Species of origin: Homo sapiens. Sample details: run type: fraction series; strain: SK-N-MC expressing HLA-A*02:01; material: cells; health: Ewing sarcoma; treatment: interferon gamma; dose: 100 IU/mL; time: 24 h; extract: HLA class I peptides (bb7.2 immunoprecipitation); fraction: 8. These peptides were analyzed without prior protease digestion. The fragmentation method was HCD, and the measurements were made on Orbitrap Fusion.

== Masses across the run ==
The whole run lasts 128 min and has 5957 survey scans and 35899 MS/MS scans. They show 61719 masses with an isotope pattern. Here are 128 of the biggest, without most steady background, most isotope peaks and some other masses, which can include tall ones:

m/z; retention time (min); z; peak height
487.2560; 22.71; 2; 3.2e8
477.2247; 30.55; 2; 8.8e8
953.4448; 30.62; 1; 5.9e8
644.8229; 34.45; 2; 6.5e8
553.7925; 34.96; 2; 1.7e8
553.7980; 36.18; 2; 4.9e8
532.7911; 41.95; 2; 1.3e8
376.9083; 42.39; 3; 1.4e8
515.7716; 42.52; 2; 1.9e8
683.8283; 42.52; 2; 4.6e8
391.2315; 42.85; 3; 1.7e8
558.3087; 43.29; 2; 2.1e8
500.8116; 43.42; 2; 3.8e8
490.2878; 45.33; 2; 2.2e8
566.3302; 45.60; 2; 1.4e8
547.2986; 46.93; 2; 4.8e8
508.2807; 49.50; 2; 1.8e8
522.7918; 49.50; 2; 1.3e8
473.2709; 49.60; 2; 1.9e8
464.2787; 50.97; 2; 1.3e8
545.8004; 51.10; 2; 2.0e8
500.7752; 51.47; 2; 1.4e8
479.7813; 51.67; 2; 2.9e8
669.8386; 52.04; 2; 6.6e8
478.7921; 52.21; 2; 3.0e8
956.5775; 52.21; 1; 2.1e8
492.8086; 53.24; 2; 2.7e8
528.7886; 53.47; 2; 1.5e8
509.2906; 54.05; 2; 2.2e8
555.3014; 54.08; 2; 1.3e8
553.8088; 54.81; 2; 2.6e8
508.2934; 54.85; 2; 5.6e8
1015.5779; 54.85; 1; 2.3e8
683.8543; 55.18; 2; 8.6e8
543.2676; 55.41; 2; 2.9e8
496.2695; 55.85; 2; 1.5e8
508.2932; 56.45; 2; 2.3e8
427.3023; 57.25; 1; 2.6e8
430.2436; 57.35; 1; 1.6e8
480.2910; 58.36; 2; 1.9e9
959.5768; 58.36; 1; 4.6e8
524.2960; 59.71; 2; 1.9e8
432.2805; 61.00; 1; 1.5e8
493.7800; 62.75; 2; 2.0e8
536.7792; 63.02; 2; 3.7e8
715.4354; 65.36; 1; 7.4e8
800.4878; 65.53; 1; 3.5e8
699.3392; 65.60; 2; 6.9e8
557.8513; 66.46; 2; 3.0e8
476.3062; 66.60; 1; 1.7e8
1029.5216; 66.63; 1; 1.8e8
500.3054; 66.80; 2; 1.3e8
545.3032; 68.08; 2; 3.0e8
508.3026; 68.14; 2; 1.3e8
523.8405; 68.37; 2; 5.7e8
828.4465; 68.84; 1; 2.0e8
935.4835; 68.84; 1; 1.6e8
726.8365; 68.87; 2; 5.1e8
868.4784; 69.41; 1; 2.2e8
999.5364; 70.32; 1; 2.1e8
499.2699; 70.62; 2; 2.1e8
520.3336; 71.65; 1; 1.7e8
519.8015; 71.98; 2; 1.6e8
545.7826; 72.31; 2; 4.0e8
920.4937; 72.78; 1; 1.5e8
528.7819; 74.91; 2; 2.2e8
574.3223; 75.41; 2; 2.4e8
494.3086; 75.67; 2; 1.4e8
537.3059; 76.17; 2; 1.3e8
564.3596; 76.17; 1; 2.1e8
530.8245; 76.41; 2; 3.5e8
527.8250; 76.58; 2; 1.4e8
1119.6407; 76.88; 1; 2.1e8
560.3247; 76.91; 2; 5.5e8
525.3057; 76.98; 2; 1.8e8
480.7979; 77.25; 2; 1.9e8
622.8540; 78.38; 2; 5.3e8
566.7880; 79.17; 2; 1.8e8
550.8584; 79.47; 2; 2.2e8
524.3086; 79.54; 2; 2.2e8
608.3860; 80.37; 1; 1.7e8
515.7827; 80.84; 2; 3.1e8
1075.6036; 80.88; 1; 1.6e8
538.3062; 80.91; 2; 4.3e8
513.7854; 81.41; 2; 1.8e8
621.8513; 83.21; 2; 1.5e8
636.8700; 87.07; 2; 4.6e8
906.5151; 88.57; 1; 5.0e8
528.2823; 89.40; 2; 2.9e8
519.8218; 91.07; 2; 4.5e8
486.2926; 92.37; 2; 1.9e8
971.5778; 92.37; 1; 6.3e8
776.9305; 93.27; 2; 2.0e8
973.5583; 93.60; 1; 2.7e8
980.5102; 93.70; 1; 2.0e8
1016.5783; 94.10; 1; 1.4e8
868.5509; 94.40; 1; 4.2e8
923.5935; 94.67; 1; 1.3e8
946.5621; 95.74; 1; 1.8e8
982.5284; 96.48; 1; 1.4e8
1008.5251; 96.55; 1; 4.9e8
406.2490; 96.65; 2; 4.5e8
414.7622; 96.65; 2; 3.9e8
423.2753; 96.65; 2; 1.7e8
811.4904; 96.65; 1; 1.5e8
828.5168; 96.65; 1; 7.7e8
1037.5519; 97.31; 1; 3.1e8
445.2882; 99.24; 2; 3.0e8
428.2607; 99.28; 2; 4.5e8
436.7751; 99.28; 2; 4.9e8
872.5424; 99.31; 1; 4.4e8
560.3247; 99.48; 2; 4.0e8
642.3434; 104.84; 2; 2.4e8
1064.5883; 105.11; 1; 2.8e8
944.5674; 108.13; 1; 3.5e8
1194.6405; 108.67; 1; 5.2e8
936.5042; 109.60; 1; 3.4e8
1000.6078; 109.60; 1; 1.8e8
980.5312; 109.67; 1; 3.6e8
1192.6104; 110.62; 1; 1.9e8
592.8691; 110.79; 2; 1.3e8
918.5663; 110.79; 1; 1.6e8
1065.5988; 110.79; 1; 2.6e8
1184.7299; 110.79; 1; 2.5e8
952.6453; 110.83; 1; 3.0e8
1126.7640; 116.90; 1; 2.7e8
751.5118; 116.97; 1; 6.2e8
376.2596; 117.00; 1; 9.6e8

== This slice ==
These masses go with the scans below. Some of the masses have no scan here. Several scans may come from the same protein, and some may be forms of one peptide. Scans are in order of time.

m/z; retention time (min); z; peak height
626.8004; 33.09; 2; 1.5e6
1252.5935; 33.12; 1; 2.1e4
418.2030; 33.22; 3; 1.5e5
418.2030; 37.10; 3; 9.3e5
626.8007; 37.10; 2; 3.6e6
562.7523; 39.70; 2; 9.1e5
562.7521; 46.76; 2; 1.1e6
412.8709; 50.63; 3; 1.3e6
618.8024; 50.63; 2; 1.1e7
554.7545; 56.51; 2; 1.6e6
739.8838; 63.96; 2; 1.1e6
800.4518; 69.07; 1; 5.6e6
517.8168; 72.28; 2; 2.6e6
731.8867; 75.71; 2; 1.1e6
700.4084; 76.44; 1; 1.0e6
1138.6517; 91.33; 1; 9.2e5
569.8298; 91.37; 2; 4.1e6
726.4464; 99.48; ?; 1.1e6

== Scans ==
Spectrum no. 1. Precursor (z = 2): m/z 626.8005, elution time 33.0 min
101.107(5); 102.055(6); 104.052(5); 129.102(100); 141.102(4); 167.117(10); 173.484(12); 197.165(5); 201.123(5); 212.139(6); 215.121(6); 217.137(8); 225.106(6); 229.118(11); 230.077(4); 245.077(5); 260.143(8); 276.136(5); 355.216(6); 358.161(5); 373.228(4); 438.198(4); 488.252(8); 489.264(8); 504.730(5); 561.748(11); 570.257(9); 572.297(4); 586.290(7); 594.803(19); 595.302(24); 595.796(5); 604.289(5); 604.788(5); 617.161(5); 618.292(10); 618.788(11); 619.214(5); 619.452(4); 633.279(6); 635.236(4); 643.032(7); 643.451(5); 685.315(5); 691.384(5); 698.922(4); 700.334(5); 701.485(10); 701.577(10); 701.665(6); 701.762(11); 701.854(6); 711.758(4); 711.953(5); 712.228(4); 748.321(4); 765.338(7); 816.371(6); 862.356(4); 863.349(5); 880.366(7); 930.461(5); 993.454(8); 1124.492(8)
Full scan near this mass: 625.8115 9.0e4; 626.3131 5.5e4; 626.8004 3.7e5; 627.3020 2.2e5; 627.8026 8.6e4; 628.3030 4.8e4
Interpretation: KMLDEM[Oxidation]KDNL
Certainty: very high, 99%
Protein: COP9 signalosome complex subunit 1 (GPS1, Q13098)
Ion assignments: [(489.264, "y4"), (765.338, "y6 +EM[Oxidation]"), (880.366, "y7 +D"), (993.454, "y8 +L"), (1124.492, "y9 +M"), (260.143, "b2 +KM"), (373.228, "b3 +L"), (488.252, "b4 +D"), (229.118, "y2-NH3"), (748.321, "y6-NH3"), (816.371, "y7-CH4SO"), (862.356, "y7-H2O"), (863.349, "y7-NH3"), (355.216, "b3-H2O"), (700.334, "b6-CH4SO"), (438.198, "b7-NH3++"), (101.107, "a1"), (618.292, "precursor-NH3++"), (358.161, "int LDE"), (102.055, "immonium E"), (104.052, "immonium M"), (618.788, "precursor-NH3++ iso1")]

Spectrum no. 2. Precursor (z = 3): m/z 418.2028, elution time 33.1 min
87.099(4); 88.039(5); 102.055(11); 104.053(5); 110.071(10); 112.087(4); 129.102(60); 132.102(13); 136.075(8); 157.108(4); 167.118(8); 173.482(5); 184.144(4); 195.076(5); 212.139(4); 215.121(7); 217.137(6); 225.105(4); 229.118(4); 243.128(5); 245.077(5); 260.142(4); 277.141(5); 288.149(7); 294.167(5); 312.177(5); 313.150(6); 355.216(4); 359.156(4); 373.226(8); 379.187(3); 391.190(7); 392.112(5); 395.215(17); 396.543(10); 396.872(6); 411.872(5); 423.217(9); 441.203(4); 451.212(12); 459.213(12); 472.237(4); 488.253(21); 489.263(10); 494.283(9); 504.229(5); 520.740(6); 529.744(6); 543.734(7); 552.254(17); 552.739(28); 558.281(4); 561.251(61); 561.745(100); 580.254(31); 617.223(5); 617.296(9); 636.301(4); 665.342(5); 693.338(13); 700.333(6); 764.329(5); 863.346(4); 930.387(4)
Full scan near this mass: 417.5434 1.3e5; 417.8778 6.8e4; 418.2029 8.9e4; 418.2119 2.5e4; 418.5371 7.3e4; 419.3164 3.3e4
Same neutral mass as scan 1, in a different charge state and at about the same time. Recurring here: scan 1's b2, b3, b4 and y4.
Interpretation: KMLDEM[Oxidation]KDNL
Certainty: very high, 99%
Protein: COP9 signalosome complex subunit 1 (GPS1, Q13098)
Ion assignments: [(132.102, "y1 +L"), (489.263, "y4 +KDN"), (636.301, "y5 +M[Oxidation]"), (260.142, "b2 +KM"), (373.226, "b3 +L"), (488.253, "b4 +D"), (617.296, "b5 +E"), (764.329, "b6 +M[Oxidation]"), (504.229, "b8++ +KD"), (561.251, "b9++ +N"), (229.118, "y2-NH3"), (472.237, "y4-NH3"), (863.346, "y7-NH3"), (355.216, "b3-H2O"), (700.333, "b6-CH4SO"), (552.739, "b9-NH3++"), (392.112, "int DEM[Oxidation]"), (88.039, "immonium D"), (102.055, "immonium E"), (104.053, "immonium M")]

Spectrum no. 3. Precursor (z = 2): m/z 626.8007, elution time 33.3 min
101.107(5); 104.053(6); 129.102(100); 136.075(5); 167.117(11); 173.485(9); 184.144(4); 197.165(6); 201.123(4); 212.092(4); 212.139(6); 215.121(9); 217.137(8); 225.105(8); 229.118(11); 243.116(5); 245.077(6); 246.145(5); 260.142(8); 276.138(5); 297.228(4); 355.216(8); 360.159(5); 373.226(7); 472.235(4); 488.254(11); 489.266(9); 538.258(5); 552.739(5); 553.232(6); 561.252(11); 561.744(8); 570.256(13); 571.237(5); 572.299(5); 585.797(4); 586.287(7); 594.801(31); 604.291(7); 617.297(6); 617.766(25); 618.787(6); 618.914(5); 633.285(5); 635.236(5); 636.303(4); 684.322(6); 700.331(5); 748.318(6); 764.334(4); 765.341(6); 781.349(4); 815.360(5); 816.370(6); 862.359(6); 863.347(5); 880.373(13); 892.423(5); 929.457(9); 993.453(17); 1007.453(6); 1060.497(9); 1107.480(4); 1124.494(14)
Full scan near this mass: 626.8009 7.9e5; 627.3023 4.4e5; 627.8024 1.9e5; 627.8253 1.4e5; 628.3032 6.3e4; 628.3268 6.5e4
Same neutral mass as scan 2, in a different charge state and at about the same time. Shared peaks include scan 2's b2, b3, b4, b5, b6, b9++, y4 and y5.
Interpretation: KMLDEM[Oxidation]KDNL
Certainty: very high, 99%
Protein: COP9 signalosome complex subunit 1 (GPS1, Q13098)
Ion assignments: [(246.145, "y2 +NL"), (489.266, "y4 +KD"), (636.303, "y5 +M[Oxidation]"), (765.341, "y6 +E"), (880.373, "y7 +D"), (993.453, "y8 +L"), (1124.494, "y9 +M"), (260.142, "b2 +KM"), (373.226, "b3 +L"), (488.254, "b4 +D"), (617.297, "b5 +E"), (764.334, "b6 +M[Oxidation]"), (892.423, "b7 +K"), (1007.453, "b8 +D"), (561.252, "b9++ +N"), (229.118, "y2-NH3"), (472.235, "y4-NH3"), (748.318, "y6-NH3"), (816.370, "y7-CH4SO"), (862.359, "y7-H2O"), (863.347, "y7-NH3"), (929.457, "y8-CH4SO"), (1060.497, "y9-CH4SO"), (1107.480, "y9-NH3"), (243.116, "b2-NH3"), (355.216, "b3-H2O"), (700.331, "b6-CH4SO"), (552.739, "b9-NH3++"), (101.107, "a1"), (594.801, "precursor-CH4SO++"), (360.159, "int MLD"), (104.053, "immonium M")]

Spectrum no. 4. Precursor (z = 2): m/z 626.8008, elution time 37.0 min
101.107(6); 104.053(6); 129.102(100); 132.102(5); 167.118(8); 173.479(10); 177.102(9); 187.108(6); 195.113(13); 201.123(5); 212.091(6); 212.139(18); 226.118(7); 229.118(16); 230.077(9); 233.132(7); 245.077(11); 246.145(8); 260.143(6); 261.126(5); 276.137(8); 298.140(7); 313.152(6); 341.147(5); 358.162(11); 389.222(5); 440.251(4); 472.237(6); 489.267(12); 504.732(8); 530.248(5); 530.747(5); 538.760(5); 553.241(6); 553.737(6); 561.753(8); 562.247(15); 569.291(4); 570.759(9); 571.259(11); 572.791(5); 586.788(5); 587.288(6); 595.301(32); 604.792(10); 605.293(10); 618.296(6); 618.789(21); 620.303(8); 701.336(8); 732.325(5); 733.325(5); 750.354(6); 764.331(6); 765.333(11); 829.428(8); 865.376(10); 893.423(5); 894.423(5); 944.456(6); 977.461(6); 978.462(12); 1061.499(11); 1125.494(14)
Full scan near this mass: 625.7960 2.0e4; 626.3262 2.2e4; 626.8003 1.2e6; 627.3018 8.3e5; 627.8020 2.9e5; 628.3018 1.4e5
The same precursor as scan 3, but 4 min later. A modification may sit on another residue here, which would move the fragments between the two sites. Recurring here: that scan's b6, y2 and y4.
Interpretation: KM[Oxidation]LDEMKDNL
Certainty: very high, 98%
Protein: COP9 signalosome complex subunit 1 (GPS1, Q13098)
Ion assignments: [(132.102, "y1 +L"), (246.145, "y2 +N"), (489.267, "y4 +KD"), (620.303, "y5 +M"), (977.461, "y8 +LDE"), (276.137, "b2 +KM[Oxidation]"), (389.222, "b3 +L"), (764.331, "b6 +DEM"), (229.118, "y2-NH3"), (472.237, "y4-NH3"), (732.325, "y6-NH3"), (212.139, "b2-CH4SO"), (440.251, "b4-CH4SO"), (569.291, "b5-CH4SO"), (101.107, "a1"), (104.053, "immonium M")]

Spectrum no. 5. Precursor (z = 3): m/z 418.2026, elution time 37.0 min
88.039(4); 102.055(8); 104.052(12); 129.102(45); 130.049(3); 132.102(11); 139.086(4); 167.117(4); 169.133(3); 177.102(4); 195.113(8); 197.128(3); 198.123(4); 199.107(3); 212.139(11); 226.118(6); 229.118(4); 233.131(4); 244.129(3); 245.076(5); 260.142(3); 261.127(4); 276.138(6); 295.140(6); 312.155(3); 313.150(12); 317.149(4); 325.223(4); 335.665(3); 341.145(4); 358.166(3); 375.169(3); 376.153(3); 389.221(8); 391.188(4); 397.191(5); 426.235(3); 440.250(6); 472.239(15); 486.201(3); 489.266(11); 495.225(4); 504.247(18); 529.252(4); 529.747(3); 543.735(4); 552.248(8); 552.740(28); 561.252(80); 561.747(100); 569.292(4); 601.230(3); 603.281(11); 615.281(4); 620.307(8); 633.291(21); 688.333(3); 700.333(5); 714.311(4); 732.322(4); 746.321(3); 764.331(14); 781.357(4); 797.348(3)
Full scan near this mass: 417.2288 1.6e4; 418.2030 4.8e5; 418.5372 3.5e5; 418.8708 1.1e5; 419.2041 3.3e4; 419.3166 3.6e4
Same precursor as scan 2, but 4 min later. A modification may sit on another residue here, which would move the fragments between the two sites. The peaks in common include scan 2's b6, b9++, y1 and y4.
Interpretation: KM[Oxidation]LDEMKDNL
Certainty: very high, 99%
Protein: COP9 signalosome complex subunit 1 (GPS1, Q13098)
Ion assignments: [(132.102, "y1 +L"), (489.266, "y4 +KDN"), (620.307, "y5 +M"), (276.138, "b2 +KM[Oxidation]"), (389.221, "b3 +L"), (195.113, "b3++"), (504.247, "b4 +D"), (633.291, "b5 +E"), (317.149, "b5++"), (764.331, "b6 +M"), (561.252, "b9++ +KDN"), (229.118, "y2-NH3"), (472.239, "y4-NH3"), (603.281, "y5-NH3"), (732.322, "y6-NH3"), (212.139, "b2-CH4SO"), (325.223, "b3-CH4SO"), (440.250, "b4-CH4SO"), (569.292, "b5-CH4SO"), (615.281, "b5-H2O"), (700.333, "b6-CH4SO"), (746.321, "b6-H2O"), (495.225, "b8-H2O++"), (552.248, "b9-H2O++"), (552.740, "b9-NH3++"), (233.131, "int M[Oxidation]L-CO"), (244.129, "int KD"), (245.076, "int DE"), (260.142, "int MK"), (261.127, "int M[Oxidation]L"), (375.169, "int MKD"), (376.153, "int M[Oxidation]LD"), (88.039, "immonium D"), (102.055, "immonium E"), (104.052, "immonium M")]

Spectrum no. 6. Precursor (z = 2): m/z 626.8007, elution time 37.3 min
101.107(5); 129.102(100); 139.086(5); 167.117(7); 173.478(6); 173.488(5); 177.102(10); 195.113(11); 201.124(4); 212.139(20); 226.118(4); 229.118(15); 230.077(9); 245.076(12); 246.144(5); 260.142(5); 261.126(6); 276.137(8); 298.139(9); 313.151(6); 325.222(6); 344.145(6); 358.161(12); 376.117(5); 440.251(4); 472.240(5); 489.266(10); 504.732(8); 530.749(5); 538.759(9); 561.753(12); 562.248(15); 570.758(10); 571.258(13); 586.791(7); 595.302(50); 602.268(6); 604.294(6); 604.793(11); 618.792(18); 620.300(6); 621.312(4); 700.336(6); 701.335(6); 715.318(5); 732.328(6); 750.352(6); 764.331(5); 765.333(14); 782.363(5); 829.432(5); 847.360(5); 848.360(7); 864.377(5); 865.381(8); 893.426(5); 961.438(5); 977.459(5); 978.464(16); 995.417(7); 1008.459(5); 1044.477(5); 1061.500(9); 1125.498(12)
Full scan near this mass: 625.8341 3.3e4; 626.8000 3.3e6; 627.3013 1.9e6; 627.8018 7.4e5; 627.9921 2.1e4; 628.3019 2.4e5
The same precursor as scan 3, but 4 min later. A modification may sit on another residue here, which would move the fragments between the two sites. Recurring here: that scan's b6, y2 and y4.
Interpretation: KM[Oxidation]LDEMKDNL
Certainty: high, 90%
Protein: COP9 signalosome complex subunit 1 (GPS1, Q13098)
Ion assignments: [(246.144, "y2 +NL"), (489.266, "y4 +KD"), (620.300, "y5 +M"), (864.377, "y7 +DE"), (977.459, "y8 +L"), (276.137, "b2 +KM[Oxidation]"), (764.331, "b6"), (229.118, "y2-NH3"), (344.145, "y3-NH3"), (472.240, "y4-NH3"), (732.328, "y6-NH3"), (212.139, "b2-CH4SO"), (325.222, "b3-CH4SO"), (440.251, "b4-CH4SO"), (700.336, "b6-CH4SO"), (101.107, "a1")]

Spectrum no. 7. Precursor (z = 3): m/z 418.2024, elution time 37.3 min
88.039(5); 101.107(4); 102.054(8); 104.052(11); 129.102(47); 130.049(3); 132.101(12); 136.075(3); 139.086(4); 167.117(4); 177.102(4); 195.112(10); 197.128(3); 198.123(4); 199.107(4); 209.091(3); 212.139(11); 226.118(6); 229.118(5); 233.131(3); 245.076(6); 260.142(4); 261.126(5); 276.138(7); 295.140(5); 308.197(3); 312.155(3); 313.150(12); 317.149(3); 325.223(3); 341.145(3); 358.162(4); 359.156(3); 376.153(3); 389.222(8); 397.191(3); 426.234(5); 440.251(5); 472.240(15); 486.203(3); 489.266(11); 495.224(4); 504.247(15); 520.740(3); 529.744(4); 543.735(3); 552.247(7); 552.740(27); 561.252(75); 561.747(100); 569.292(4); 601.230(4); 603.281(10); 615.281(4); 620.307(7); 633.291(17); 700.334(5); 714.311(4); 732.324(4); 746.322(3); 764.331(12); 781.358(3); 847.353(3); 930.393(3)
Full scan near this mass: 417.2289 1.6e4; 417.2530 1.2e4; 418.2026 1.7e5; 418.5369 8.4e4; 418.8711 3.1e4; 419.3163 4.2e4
The same precursor as scan 5 and at about the same time. Recurring here: scan 5's b4, b5, b5++, b6, b9++, y1, y4 and y5.
Interpretation: KM[Oxidation]LDEMKDNL
Certainty: very high, 99%
Protein: COP9 signalosome complex subunit 1 (GPS1, Q13098)
Ion assignments: [(132.101, "y1 +L"), (489.266, "y4 +KDN"), (620.307, "y5 +M"), (276.138, "b2 +KM[Oxidation]"), (389.222, "b3 +L"), (195.112, "b3++"), (504.247, "b4 +D"), (633.291, "b5 +E"), (317.149, "b5++"), (764.331, "b6 +M"), (561.252, "b9++ +KDN"), (229.118, "y2-NH3"), (472.240, "y4-NH3"), (603.281, "y5-NH3"), (732.324, "y6-NH3"), (847.353, "y7-NH3"), (212.139, "b2-CH4SO"), (325.223, "b3-CH4SO"), (440.251, "b4-CH4SO"), (569.292, "b5-CH4SO"), (615.281, "b5-H2O"), (700.334, "b6-CH4SO"), (746.322, "b6-H2O"), (495.224, "b8-H2O++"), (552.247, "b9-H2O++"), (552.740, "b9-NH3++"), (101.107, "a1"), (233.131, "int M[Oxidation]L-CO"), (245.076, "int DE"), (260.142, "int MK"), (261.126, "int M[Oxidation]L"), (358.162, "int LDE"), (376.153, "int M[Oxidation]LD"), (88.039, "immonium D"), (102.054, "immonium E"), (104.052, "immonium M")]

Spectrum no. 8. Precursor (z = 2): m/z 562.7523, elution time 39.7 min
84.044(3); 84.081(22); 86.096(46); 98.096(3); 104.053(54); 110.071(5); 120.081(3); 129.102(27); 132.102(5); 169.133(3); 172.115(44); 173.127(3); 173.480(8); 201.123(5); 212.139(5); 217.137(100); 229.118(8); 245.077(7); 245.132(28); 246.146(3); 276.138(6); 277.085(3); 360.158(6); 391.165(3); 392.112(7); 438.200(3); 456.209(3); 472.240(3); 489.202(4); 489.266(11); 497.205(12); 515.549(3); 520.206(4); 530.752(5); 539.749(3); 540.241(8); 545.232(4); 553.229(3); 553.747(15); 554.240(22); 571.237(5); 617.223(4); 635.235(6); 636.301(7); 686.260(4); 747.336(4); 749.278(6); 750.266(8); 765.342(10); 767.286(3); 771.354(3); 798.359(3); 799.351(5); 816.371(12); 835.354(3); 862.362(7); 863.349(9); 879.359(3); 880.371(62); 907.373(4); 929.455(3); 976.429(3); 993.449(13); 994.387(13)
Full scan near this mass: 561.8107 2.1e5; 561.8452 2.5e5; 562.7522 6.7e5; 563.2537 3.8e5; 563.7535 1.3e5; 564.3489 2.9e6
Compared with scan 7, the neutral mass is about 128.10 Da lighter. Recurring here: scan 7's y1 and y4. Shifted by that mass, divided by the ion's charge: that scan's b9++ to 497.205 (b8++ here).
Interpretation: MLDEM[Oxidation]KDNL
Certainty: very high, 99%
Protein: COP9 signalosome complex subunit 1 (GPS1, Q13098)
Ion assignments: [(132.102, "y1 +L"), (246.146, "y2 +N"), (489.266, "y4 +KD"), (636.301, "y5 +M[Oxidation]"), (765.342, "y6 +E"), (880.371, "y7 +D"), (993.449, "y8 +L"), (245.132, "b2 +ML"), (360.158, "b3 +D"), (489.202, "b4 +E"), (879.359, "b7 +M[Oxidation]KD"), (497.205, "b8++ +N"), (229.118, "y2-NH3"), (472.240, "y4-NH3"), (747.336, "y6-H2O"), (816.371, "y7-CH4SO"), (862.362, "y7-H2O"), (863.349, "y7-NH3"), (929.455, "y8-CH4SO"), (976.429, "y8-NH3"), (217.137, "a2"), (530.752, "precursor-CH4SO++"), (553.747, "precursor-H2O++"), (554.240, "precursor-NH3++"), (245.077, "int DE"), (276.138, "int M[Oxidation]K"), (277.085, "int EM[Oxidation]"), (391.165, "int M[Oxidation]KD"), (392.112, "int DEM[Oxidation]"), (520.206, "int DEM[Oxidation]K"), (84.044, "immonium E-H2O"), (84.081, "immonium K-NH3"), (86.096, "immonium L/I"), (104.053, "immonium M")]

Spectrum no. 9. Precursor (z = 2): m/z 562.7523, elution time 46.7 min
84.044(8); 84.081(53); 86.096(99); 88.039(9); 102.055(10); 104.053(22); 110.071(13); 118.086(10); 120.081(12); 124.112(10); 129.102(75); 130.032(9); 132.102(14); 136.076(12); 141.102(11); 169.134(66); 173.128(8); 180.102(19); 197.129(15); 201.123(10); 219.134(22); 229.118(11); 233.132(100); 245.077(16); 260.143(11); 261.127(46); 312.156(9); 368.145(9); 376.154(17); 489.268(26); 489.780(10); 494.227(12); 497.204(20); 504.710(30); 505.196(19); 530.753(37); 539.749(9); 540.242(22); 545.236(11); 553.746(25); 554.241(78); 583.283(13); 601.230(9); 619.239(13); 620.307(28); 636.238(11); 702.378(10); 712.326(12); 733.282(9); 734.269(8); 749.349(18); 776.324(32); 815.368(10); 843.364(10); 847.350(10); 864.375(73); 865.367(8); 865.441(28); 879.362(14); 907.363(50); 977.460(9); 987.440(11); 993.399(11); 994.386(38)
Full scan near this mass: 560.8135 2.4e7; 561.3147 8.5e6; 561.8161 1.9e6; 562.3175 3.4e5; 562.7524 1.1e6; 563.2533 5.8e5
Same precursor as scan 8, but 7 min later. A modification may sit on another residue here, which would move the fragments between the two sites. The peaks in common include scan 8's b7, b8++, y1 and y4.
Interpretation: M[Oxidation]LDEMKDNL
Certainty: very high, 99%
Protein: COP9 signalosome complex subunit 1 (GPS1, Q13098)
Ion assignments: [(132.102, "y1 +L"), (489.268, "y4 +KDN"), (620.307, "y5 +M"), (749.349, "y6 +E"), (864.375, "y7 +D"), (977.460, "y8 +L"), (261.127, "b2 +M[Oxidation]L"), (376.154, "b3 +D"), (505.196, "b4 +E"), (636.238, "b5 +M"), (879.362, "b7 +KD"), (993.399, "b8 +N"), (497.204, "b8++"), (229.118, "y2-NH3"), (847.350, "y7-NH3"), (197.129, "b2-CH4SO"), (312.156, "b3-CH4SO"), (233.132, "a2"), (530.753, "precursor-CH4SO++"), (553.746, "precursor-H2O++"), (554.241, "precursor-NH3++"), (245.077, "int DE"), (260.143, "int MK"), (84.044, "immonium E-H2O"), (84.081, "immonium K-NH3"), (86.096, "immonium L/I"), (88.039, "immonium D"), (102.055, "immonium E"), (104.053, "immonium M")]

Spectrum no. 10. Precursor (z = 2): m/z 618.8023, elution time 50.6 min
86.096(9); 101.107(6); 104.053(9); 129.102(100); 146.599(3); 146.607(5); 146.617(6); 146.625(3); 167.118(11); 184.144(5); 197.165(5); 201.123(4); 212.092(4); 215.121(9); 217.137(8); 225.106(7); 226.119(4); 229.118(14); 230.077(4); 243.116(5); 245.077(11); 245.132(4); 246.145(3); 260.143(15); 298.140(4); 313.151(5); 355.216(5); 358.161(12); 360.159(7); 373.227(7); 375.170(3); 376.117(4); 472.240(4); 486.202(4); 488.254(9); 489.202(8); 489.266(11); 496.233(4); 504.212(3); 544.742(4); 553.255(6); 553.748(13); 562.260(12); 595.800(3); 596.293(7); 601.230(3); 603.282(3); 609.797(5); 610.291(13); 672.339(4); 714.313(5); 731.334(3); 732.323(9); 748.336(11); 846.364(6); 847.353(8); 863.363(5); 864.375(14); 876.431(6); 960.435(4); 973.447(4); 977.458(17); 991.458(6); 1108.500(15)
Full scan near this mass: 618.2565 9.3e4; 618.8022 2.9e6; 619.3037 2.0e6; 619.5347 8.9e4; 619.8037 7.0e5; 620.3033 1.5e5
Against scan 7, this peptide measures about 16.00 Da lighter. Recurring here: that scan's y4. Moved by the same mass, divided by the ion's charge: scan 7's b2 to 260.143, b3 to 373.227, b4 to 488.254, b6 to 748.336, b9++ to 553.255.
Interpretation: KMLDEMKDNL
Certainty: very high, 99%
Protein: COP9 signalosome complex subunit 1 (GPS1, Q13098)
Ion assignments: [(246.145, "y2 +NL"), (489.266, "y4 +KD"), (864.375, "y7 +DEM"), (977.458, "y8 +L"), (1108.500, "y9 +M"), (260.143, "b2 +KM"), (373.227, "b3 +L"), (488.254, "b4 +D"), (748.336, "b6 +EM"), (876.431, "b7 +K"), (991.458, "b8 +D"), (496.233, "b8++"), (553.255, "b9++ +N"), (229.118, "y2-NH3"), (472.240, "y4-NH3"), (603.282, "y5-NH3"), (731.334, "y6-H2O"), (732.323, "y6-NH3"), (846.364, "y7-H2O"), (847.353, "y7-NH3"), (960.435, "y8-NH3"), (243.116, "b2-NH3"), (355.216, "b3-H2O"), (973.447, "b8-H2O"), (544.742, "b9-NH3++"), (101.107, "a1"), (609.797, "precursor-H2O++"), (610.291, "precursor-NH3++"), (217.137, "int ML-CO"), (230.077, "int DN"), (245.077, "int DE"), (245.132, "int ML"), (358.161, "int LDE"), (360.159, "int MLD"), (375.170, "int MKD"), (376.117, "int DEM"), (489.202, "int MLDE"), (504.212, "int DEMK"), (86.096, "immonium L/I"), (104.053, "immonium M")]

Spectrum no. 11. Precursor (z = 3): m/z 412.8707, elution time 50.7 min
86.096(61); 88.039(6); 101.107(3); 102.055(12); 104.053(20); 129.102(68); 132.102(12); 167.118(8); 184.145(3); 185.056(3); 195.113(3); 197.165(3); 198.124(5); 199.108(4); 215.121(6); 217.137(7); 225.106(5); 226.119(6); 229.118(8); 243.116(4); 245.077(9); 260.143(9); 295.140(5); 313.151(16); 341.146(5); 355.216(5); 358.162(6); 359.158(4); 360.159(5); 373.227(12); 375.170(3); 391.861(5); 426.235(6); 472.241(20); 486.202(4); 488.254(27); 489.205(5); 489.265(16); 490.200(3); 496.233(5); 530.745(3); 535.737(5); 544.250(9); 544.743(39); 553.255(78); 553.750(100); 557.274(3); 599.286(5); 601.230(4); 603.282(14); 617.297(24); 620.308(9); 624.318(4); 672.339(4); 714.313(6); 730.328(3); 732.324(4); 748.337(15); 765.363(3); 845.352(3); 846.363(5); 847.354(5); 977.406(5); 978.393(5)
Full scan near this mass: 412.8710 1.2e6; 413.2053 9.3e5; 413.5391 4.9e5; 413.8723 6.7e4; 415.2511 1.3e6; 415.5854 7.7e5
Same neutral mass as scan 10, at another charge and at about the same time. Shared peaks include scan 10's b2, b3, b4, b6, b8++, b9++ and y4.
Interpretation: KMLDEMKDNL
Certainty: very high, 99%
Protein: COP9 signalosome complex subunit 1 (GPS1, Q13098)
Ion assignments: [(132.102, "y1 +L"), (489.265, "y4 +KDN"), (620.308, "y5 +M"), (260.143, "b2 +KM"), (373.227, "b3 +L"), (488.254, "b4 +D"), (617.297, "b5 +E"), (748.337, "b6 +M"), (496.233, "b8++ +KD"), (553.255, "b9++ +N"), (229.118, "y2-NH3"), (472.241, "y4-NH3"), (603.282, "y5-NH3"), (732.324, "y6-NH3"), (846.363, "y7-H2O"), (847.354, "y7-NH3"), (243.116, "b2-NH3"), (355.216, "b3-H2O"), (599.286, "b5-H2O"), (730.328, "b6-H2O"), (544.250, "b9-H2O++"), (544.743, "b9-NH3++"), (101.107, "a1"), (245.077, "int DE"), (358.162, "int LDE"), (360.159, "int MLD"), (375.170, "int MKD"), (489.205, "int MLDE"), (86.096, "immonium L/I"), (88.039, "immonium D"), (102.055, "immonium E"), (104.053, "immonium M")]

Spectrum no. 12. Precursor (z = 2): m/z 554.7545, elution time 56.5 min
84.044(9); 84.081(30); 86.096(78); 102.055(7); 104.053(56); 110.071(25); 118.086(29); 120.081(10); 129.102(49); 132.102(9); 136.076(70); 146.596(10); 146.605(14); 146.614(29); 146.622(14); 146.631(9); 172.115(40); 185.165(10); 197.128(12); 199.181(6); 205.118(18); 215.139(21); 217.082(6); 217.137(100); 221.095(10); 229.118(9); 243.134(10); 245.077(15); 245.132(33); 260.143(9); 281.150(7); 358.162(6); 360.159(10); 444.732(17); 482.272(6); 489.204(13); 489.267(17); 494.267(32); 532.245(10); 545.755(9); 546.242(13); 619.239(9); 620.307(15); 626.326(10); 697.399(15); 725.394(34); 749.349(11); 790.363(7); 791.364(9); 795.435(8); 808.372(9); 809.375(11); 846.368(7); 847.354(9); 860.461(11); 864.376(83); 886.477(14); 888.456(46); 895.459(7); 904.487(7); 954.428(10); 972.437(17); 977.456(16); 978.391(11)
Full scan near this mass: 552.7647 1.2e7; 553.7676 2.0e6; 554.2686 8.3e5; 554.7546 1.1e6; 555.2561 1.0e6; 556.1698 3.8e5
Relative to scan 8, this peptide measures about 16.00 Da lighter. Shared peaks include scan 8's b2, b3, b4, y1 and y4. Moved by the same mass: scan 8's y5 to 620.307, y6 to 749.349, y7 to 864.376, y8 to 977.456.
Interpretation: MLDEMKDNL
Certainty: very high, 99%
Protein: COP9 signalosome complex subunit 1 (GPS1, Q13098)
Ion assignments: [(132.102, "y1 +L"), (489.267, "y4 +KDN"), (620.307, "y5 +M"), (749.349, "y6 +E"), (864.376, "y7 +D"), (977.456, "y8 +L"), (245.132, "b2 +ML"), (360.159, "b3 +D"), (489.204, "b4 +E"), (229.118, "y2-NH3"), (846.368, "y7-H2O"), (847.354, "y7-NH3"), (217.137, "a2"), (546.242, "precursor-NH3++"), (358.162, "int LDE"), (84.044, "immonium E-H2O"), (84.081, "immonium K-NH3"), (86.096, "immonium L/I"), (102.055, "immonium E"), (104.053, "immonium M")]

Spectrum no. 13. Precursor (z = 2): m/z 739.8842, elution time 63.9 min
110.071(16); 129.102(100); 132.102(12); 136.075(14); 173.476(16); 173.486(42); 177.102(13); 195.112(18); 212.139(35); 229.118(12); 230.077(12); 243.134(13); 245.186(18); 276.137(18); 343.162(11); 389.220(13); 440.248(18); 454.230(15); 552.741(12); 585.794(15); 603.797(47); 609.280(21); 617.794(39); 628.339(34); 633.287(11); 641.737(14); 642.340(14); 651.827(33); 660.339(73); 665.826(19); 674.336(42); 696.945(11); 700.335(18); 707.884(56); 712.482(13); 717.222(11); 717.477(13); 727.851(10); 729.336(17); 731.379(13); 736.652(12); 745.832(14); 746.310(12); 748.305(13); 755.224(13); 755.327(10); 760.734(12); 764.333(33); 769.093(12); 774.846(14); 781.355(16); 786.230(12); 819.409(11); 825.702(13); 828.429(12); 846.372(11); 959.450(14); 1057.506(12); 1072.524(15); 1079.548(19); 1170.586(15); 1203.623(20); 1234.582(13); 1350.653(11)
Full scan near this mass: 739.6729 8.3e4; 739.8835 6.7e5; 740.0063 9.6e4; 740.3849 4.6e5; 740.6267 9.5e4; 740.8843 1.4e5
Against scan 4, the neutral mass is about 226.17 Da heavier. Recurring here: scan 4's b2, b3, b6 and y1. Shifted by that mass: scan 4's y8 to 1203.623 (y10 here).
Interpretation: KM[Oxidation]LDEMKDNLLL
Certainty: very high, 99%
Protein: COP9 signalosome complex subunit 1 (GPS1, Q13098)
Ion assignments: [(132.102, "y1 +L"), (245.186, "y2 +L"), (1203.623, "y10"), (1350.653, "y11 +M[Oxidation]"), (276.137, "b2 +KM[Oxidation]"), (389.220, "b3 +L"), (633.287, "b5 +DE"), (764.333, "b6 +M"), (1234.582, "b10"), (617.794, "b10++"), (674.336, "b11++ +L"), (1072.524, "y9-H2O"), (212.139, "b2-CH4SO"), (440.248, "b4-CH4SO"), (700.335, "b6-CH4SO"), (746.310, "b6-H2O"), (828.429, "b7-CH4SO"), (552.741, "b9-NH3++"), (1170.586, "b10-CH4SO"), (609.280, "b10-NH3++"), (665.826, "b11-NH3++"), (707.884, "precursor-CH4SO++"), (731.379, "precursor-NH3++"), (343.162, "int DNL")]

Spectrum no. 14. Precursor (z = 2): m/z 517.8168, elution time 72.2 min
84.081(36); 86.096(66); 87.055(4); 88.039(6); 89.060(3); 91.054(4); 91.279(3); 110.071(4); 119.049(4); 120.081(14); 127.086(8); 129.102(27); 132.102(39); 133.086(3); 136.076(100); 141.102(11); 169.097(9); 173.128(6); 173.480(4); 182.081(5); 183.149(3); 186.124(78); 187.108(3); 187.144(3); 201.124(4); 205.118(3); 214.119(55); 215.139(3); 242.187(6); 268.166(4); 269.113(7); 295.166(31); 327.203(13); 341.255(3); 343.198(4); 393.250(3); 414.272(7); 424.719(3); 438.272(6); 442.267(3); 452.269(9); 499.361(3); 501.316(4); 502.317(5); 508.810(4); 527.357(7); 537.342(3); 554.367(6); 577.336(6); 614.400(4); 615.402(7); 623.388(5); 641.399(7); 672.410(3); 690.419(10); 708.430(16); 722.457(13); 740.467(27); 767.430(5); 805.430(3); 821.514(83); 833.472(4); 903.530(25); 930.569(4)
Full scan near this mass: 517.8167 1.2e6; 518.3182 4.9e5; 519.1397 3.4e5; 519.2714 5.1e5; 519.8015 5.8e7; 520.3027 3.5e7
Interpretation: NVIKVSVYL
Certainty: very high, 99%
Protein: COP9 signalosome complex subunit 1 (GPS1, Q13098)
Ion assignments: [(132.102, "y1 +L"), (295.166, "y2 +Y"), (708.430, "y6"), (821.514, "y7 +I"), (214.119, "b2 +NV"), (327.203, "b3 +I"), (554.367, "b5 +KV"), (641.399, "b6 +S"), (740.467, "b7 +V"), (903.530, "b8 +Y"), (452.269, "b8++"), (690.419, "y6-H2O"), (438.272, "b4-NH3"), (537.342, "b5-NH3"), (623.388, "b6-H2O"), (722.457, "b7-H2O"), (87.055, "a1"), (186.124, "a2"), (508.810, "precursor-H2O++"), (169.097, "int VS-H2O"), (187.108, "int VS"), (242.187, "int IK"), (341.255, "int VIK"), (414.272, "int KVSV"), (84.081, "immonium K-NH3"), (86.096, "immonium L/I"), (136.076, "immonium Y")]

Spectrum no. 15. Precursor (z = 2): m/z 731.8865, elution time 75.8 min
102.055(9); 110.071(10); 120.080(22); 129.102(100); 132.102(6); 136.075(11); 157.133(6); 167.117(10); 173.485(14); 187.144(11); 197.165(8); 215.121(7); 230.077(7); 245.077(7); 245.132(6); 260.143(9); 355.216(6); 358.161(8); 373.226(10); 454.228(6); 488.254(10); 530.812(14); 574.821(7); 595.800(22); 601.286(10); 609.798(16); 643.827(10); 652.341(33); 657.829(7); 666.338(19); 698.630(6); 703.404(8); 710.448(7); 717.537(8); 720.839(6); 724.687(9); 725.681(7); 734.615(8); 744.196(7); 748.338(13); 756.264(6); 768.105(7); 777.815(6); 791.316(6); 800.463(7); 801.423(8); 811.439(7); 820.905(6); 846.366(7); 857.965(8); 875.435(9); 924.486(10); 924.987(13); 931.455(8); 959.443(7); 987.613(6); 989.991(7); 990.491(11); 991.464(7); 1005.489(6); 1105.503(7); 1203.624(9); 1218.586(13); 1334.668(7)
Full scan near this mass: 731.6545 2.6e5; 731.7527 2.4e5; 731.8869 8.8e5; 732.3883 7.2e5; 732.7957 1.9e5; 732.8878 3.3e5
Against scan 13, the neutral mass is about 16.00 Da lighter. Shared peaks include that scan's y1 and y10. Moved by the same mass, divided by the ion's charge: scan 13's b2 to 260.143, b3 to 373.226, b6 to 748.338, b10 to 1218.586, b10++ to 609.798.
Interpretation: KMLDEMKDNLLL
Certainty: very high, 99%
Protein: COP9 signalosome complex subunit 1 (GPS1, Q13098)
Ion assignments: [(132.102, "y1 +L"), (1203.624, "y10"), (1334.668, "y11 +M"), (260.143, "b2 +KM"), (373.226, "b3 +L"), (488.254, "b4 +D"), (748.338, "b6 +EM"), (991.464, "b8 +KD"), (1105.503, "b9 +N"), (1218.586, "b10 +L"), (609.798, "b10++"), (666.338, "b11++ +L"), (355.216, "b3-H2O"), (601.286, "b10-NH3++"), (657.829, "b11-NH3++"), (358.161, "int LDE"), (102.055, "immonium E")]

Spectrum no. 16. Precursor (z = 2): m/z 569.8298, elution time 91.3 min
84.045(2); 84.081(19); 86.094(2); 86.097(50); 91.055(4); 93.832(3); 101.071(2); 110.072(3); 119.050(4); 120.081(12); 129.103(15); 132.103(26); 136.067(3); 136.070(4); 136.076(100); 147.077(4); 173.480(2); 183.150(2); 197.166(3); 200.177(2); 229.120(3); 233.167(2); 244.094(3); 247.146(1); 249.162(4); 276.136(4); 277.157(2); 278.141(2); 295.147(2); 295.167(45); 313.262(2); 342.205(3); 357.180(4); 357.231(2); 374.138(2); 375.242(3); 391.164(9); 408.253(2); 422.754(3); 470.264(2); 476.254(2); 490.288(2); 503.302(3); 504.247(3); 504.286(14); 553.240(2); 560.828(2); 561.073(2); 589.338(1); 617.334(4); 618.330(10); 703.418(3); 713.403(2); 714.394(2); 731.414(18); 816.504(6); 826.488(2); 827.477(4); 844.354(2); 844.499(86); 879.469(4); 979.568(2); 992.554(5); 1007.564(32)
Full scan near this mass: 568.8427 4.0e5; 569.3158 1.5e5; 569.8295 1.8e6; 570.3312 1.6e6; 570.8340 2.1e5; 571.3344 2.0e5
Interpretation: KVFQDLLYL
Certainty: very high, 99%
Protein: Spectrin beta chain, non-erythrocytic 2 (SPTBN2, O15020)
Ion assignments: [(132.103, "y1 +L"), (295.167, "y2 +Y"), (408.253, "y3 +L"), (375.242, "b3 +KVF"), (503.302, "b4 +Q"), (618.330, "b5 +D"), (731.414, "b6 +L"), (844.499, "b7 +L"), (422.754, "b7++"), (1007.564, "b8 +Y"), (504.286, "b8++"), (277.157, "y2-H2O"), (992.554, "y8-H2O"), (357.231, "b3-H2O"), (713.403, "b6-H2O"), (714.394, "b6-NH3"), (826.488, "b7-H2O"), (827.477, "b7-NH3"), (200.177, "a2"), (703.418, "a6"), (816.504, "a7"), (979.568, "a8"), (560.828, "precursor-H2O++"), (229.120, "int DL"), (244.094, "int QD"), (247.146, "int VF"), (276.136, "int FQ"), (342.205, "int DLL"), (357.180, "int QDL"), (391.164, "int FQD"), (470.264, "int QDLL"), (504.247, "int FQDL"), (84.045, "immonium Q-NH3"), (84.081, "immonium K-NH3"), (86.097, "immonium L/I"), (101.071, "immonium Q"), (120.081, "immonium F"), (136.076, "immonium Y")]

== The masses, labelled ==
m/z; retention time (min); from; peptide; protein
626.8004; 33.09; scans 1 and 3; KMLDEM[Oxidation]KDNL; GPS1
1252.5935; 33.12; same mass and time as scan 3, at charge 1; KMLDEM[Oxidation]KDNL; GPS1
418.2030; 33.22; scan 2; KMLDEM[Oxidation]KDNL; GPS1
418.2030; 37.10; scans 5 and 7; KM[Oxidation]LDEMKDNL; GPS1
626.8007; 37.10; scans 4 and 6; KM[Oxidation]LDEMKDNL; GPS1
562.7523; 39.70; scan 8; MLDEM[Oxidation]KDNL; GPS1
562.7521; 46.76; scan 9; M[Oxidation]LDEMKDNL; GPS1
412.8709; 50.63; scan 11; KMLDEMKDNL; GPS1
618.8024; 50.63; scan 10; KMLDEMKDNL; GPS1
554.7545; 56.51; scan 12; MLDEMKDNL; GPS1
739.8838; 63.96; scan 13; KM[Oxidation]LDEMKDNLLL; GPS1
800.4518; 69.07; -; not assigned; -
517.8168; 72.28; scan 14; NVIKVSVYL; GPS1
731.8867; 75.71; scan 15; KMLDEMKDNLLL; GPS1
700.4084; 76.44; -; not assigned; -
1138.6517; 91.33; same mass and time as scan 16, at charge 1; KVFQDLLYL; SPTBN2
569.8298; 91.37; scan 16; KVFQDLLYL; SPTBN2
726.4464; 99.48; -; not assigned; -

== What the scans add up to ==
- Scans 1, 2, 3, 4, 5, 6, 7, 8, 9, 10, 11, 12, 13, 14 and 15: 4 peptides of COP9 signalosome complex subunit 1 (GPS1, Q13098). These scans cover residues 204-212 and 343-354 of its 491 residues.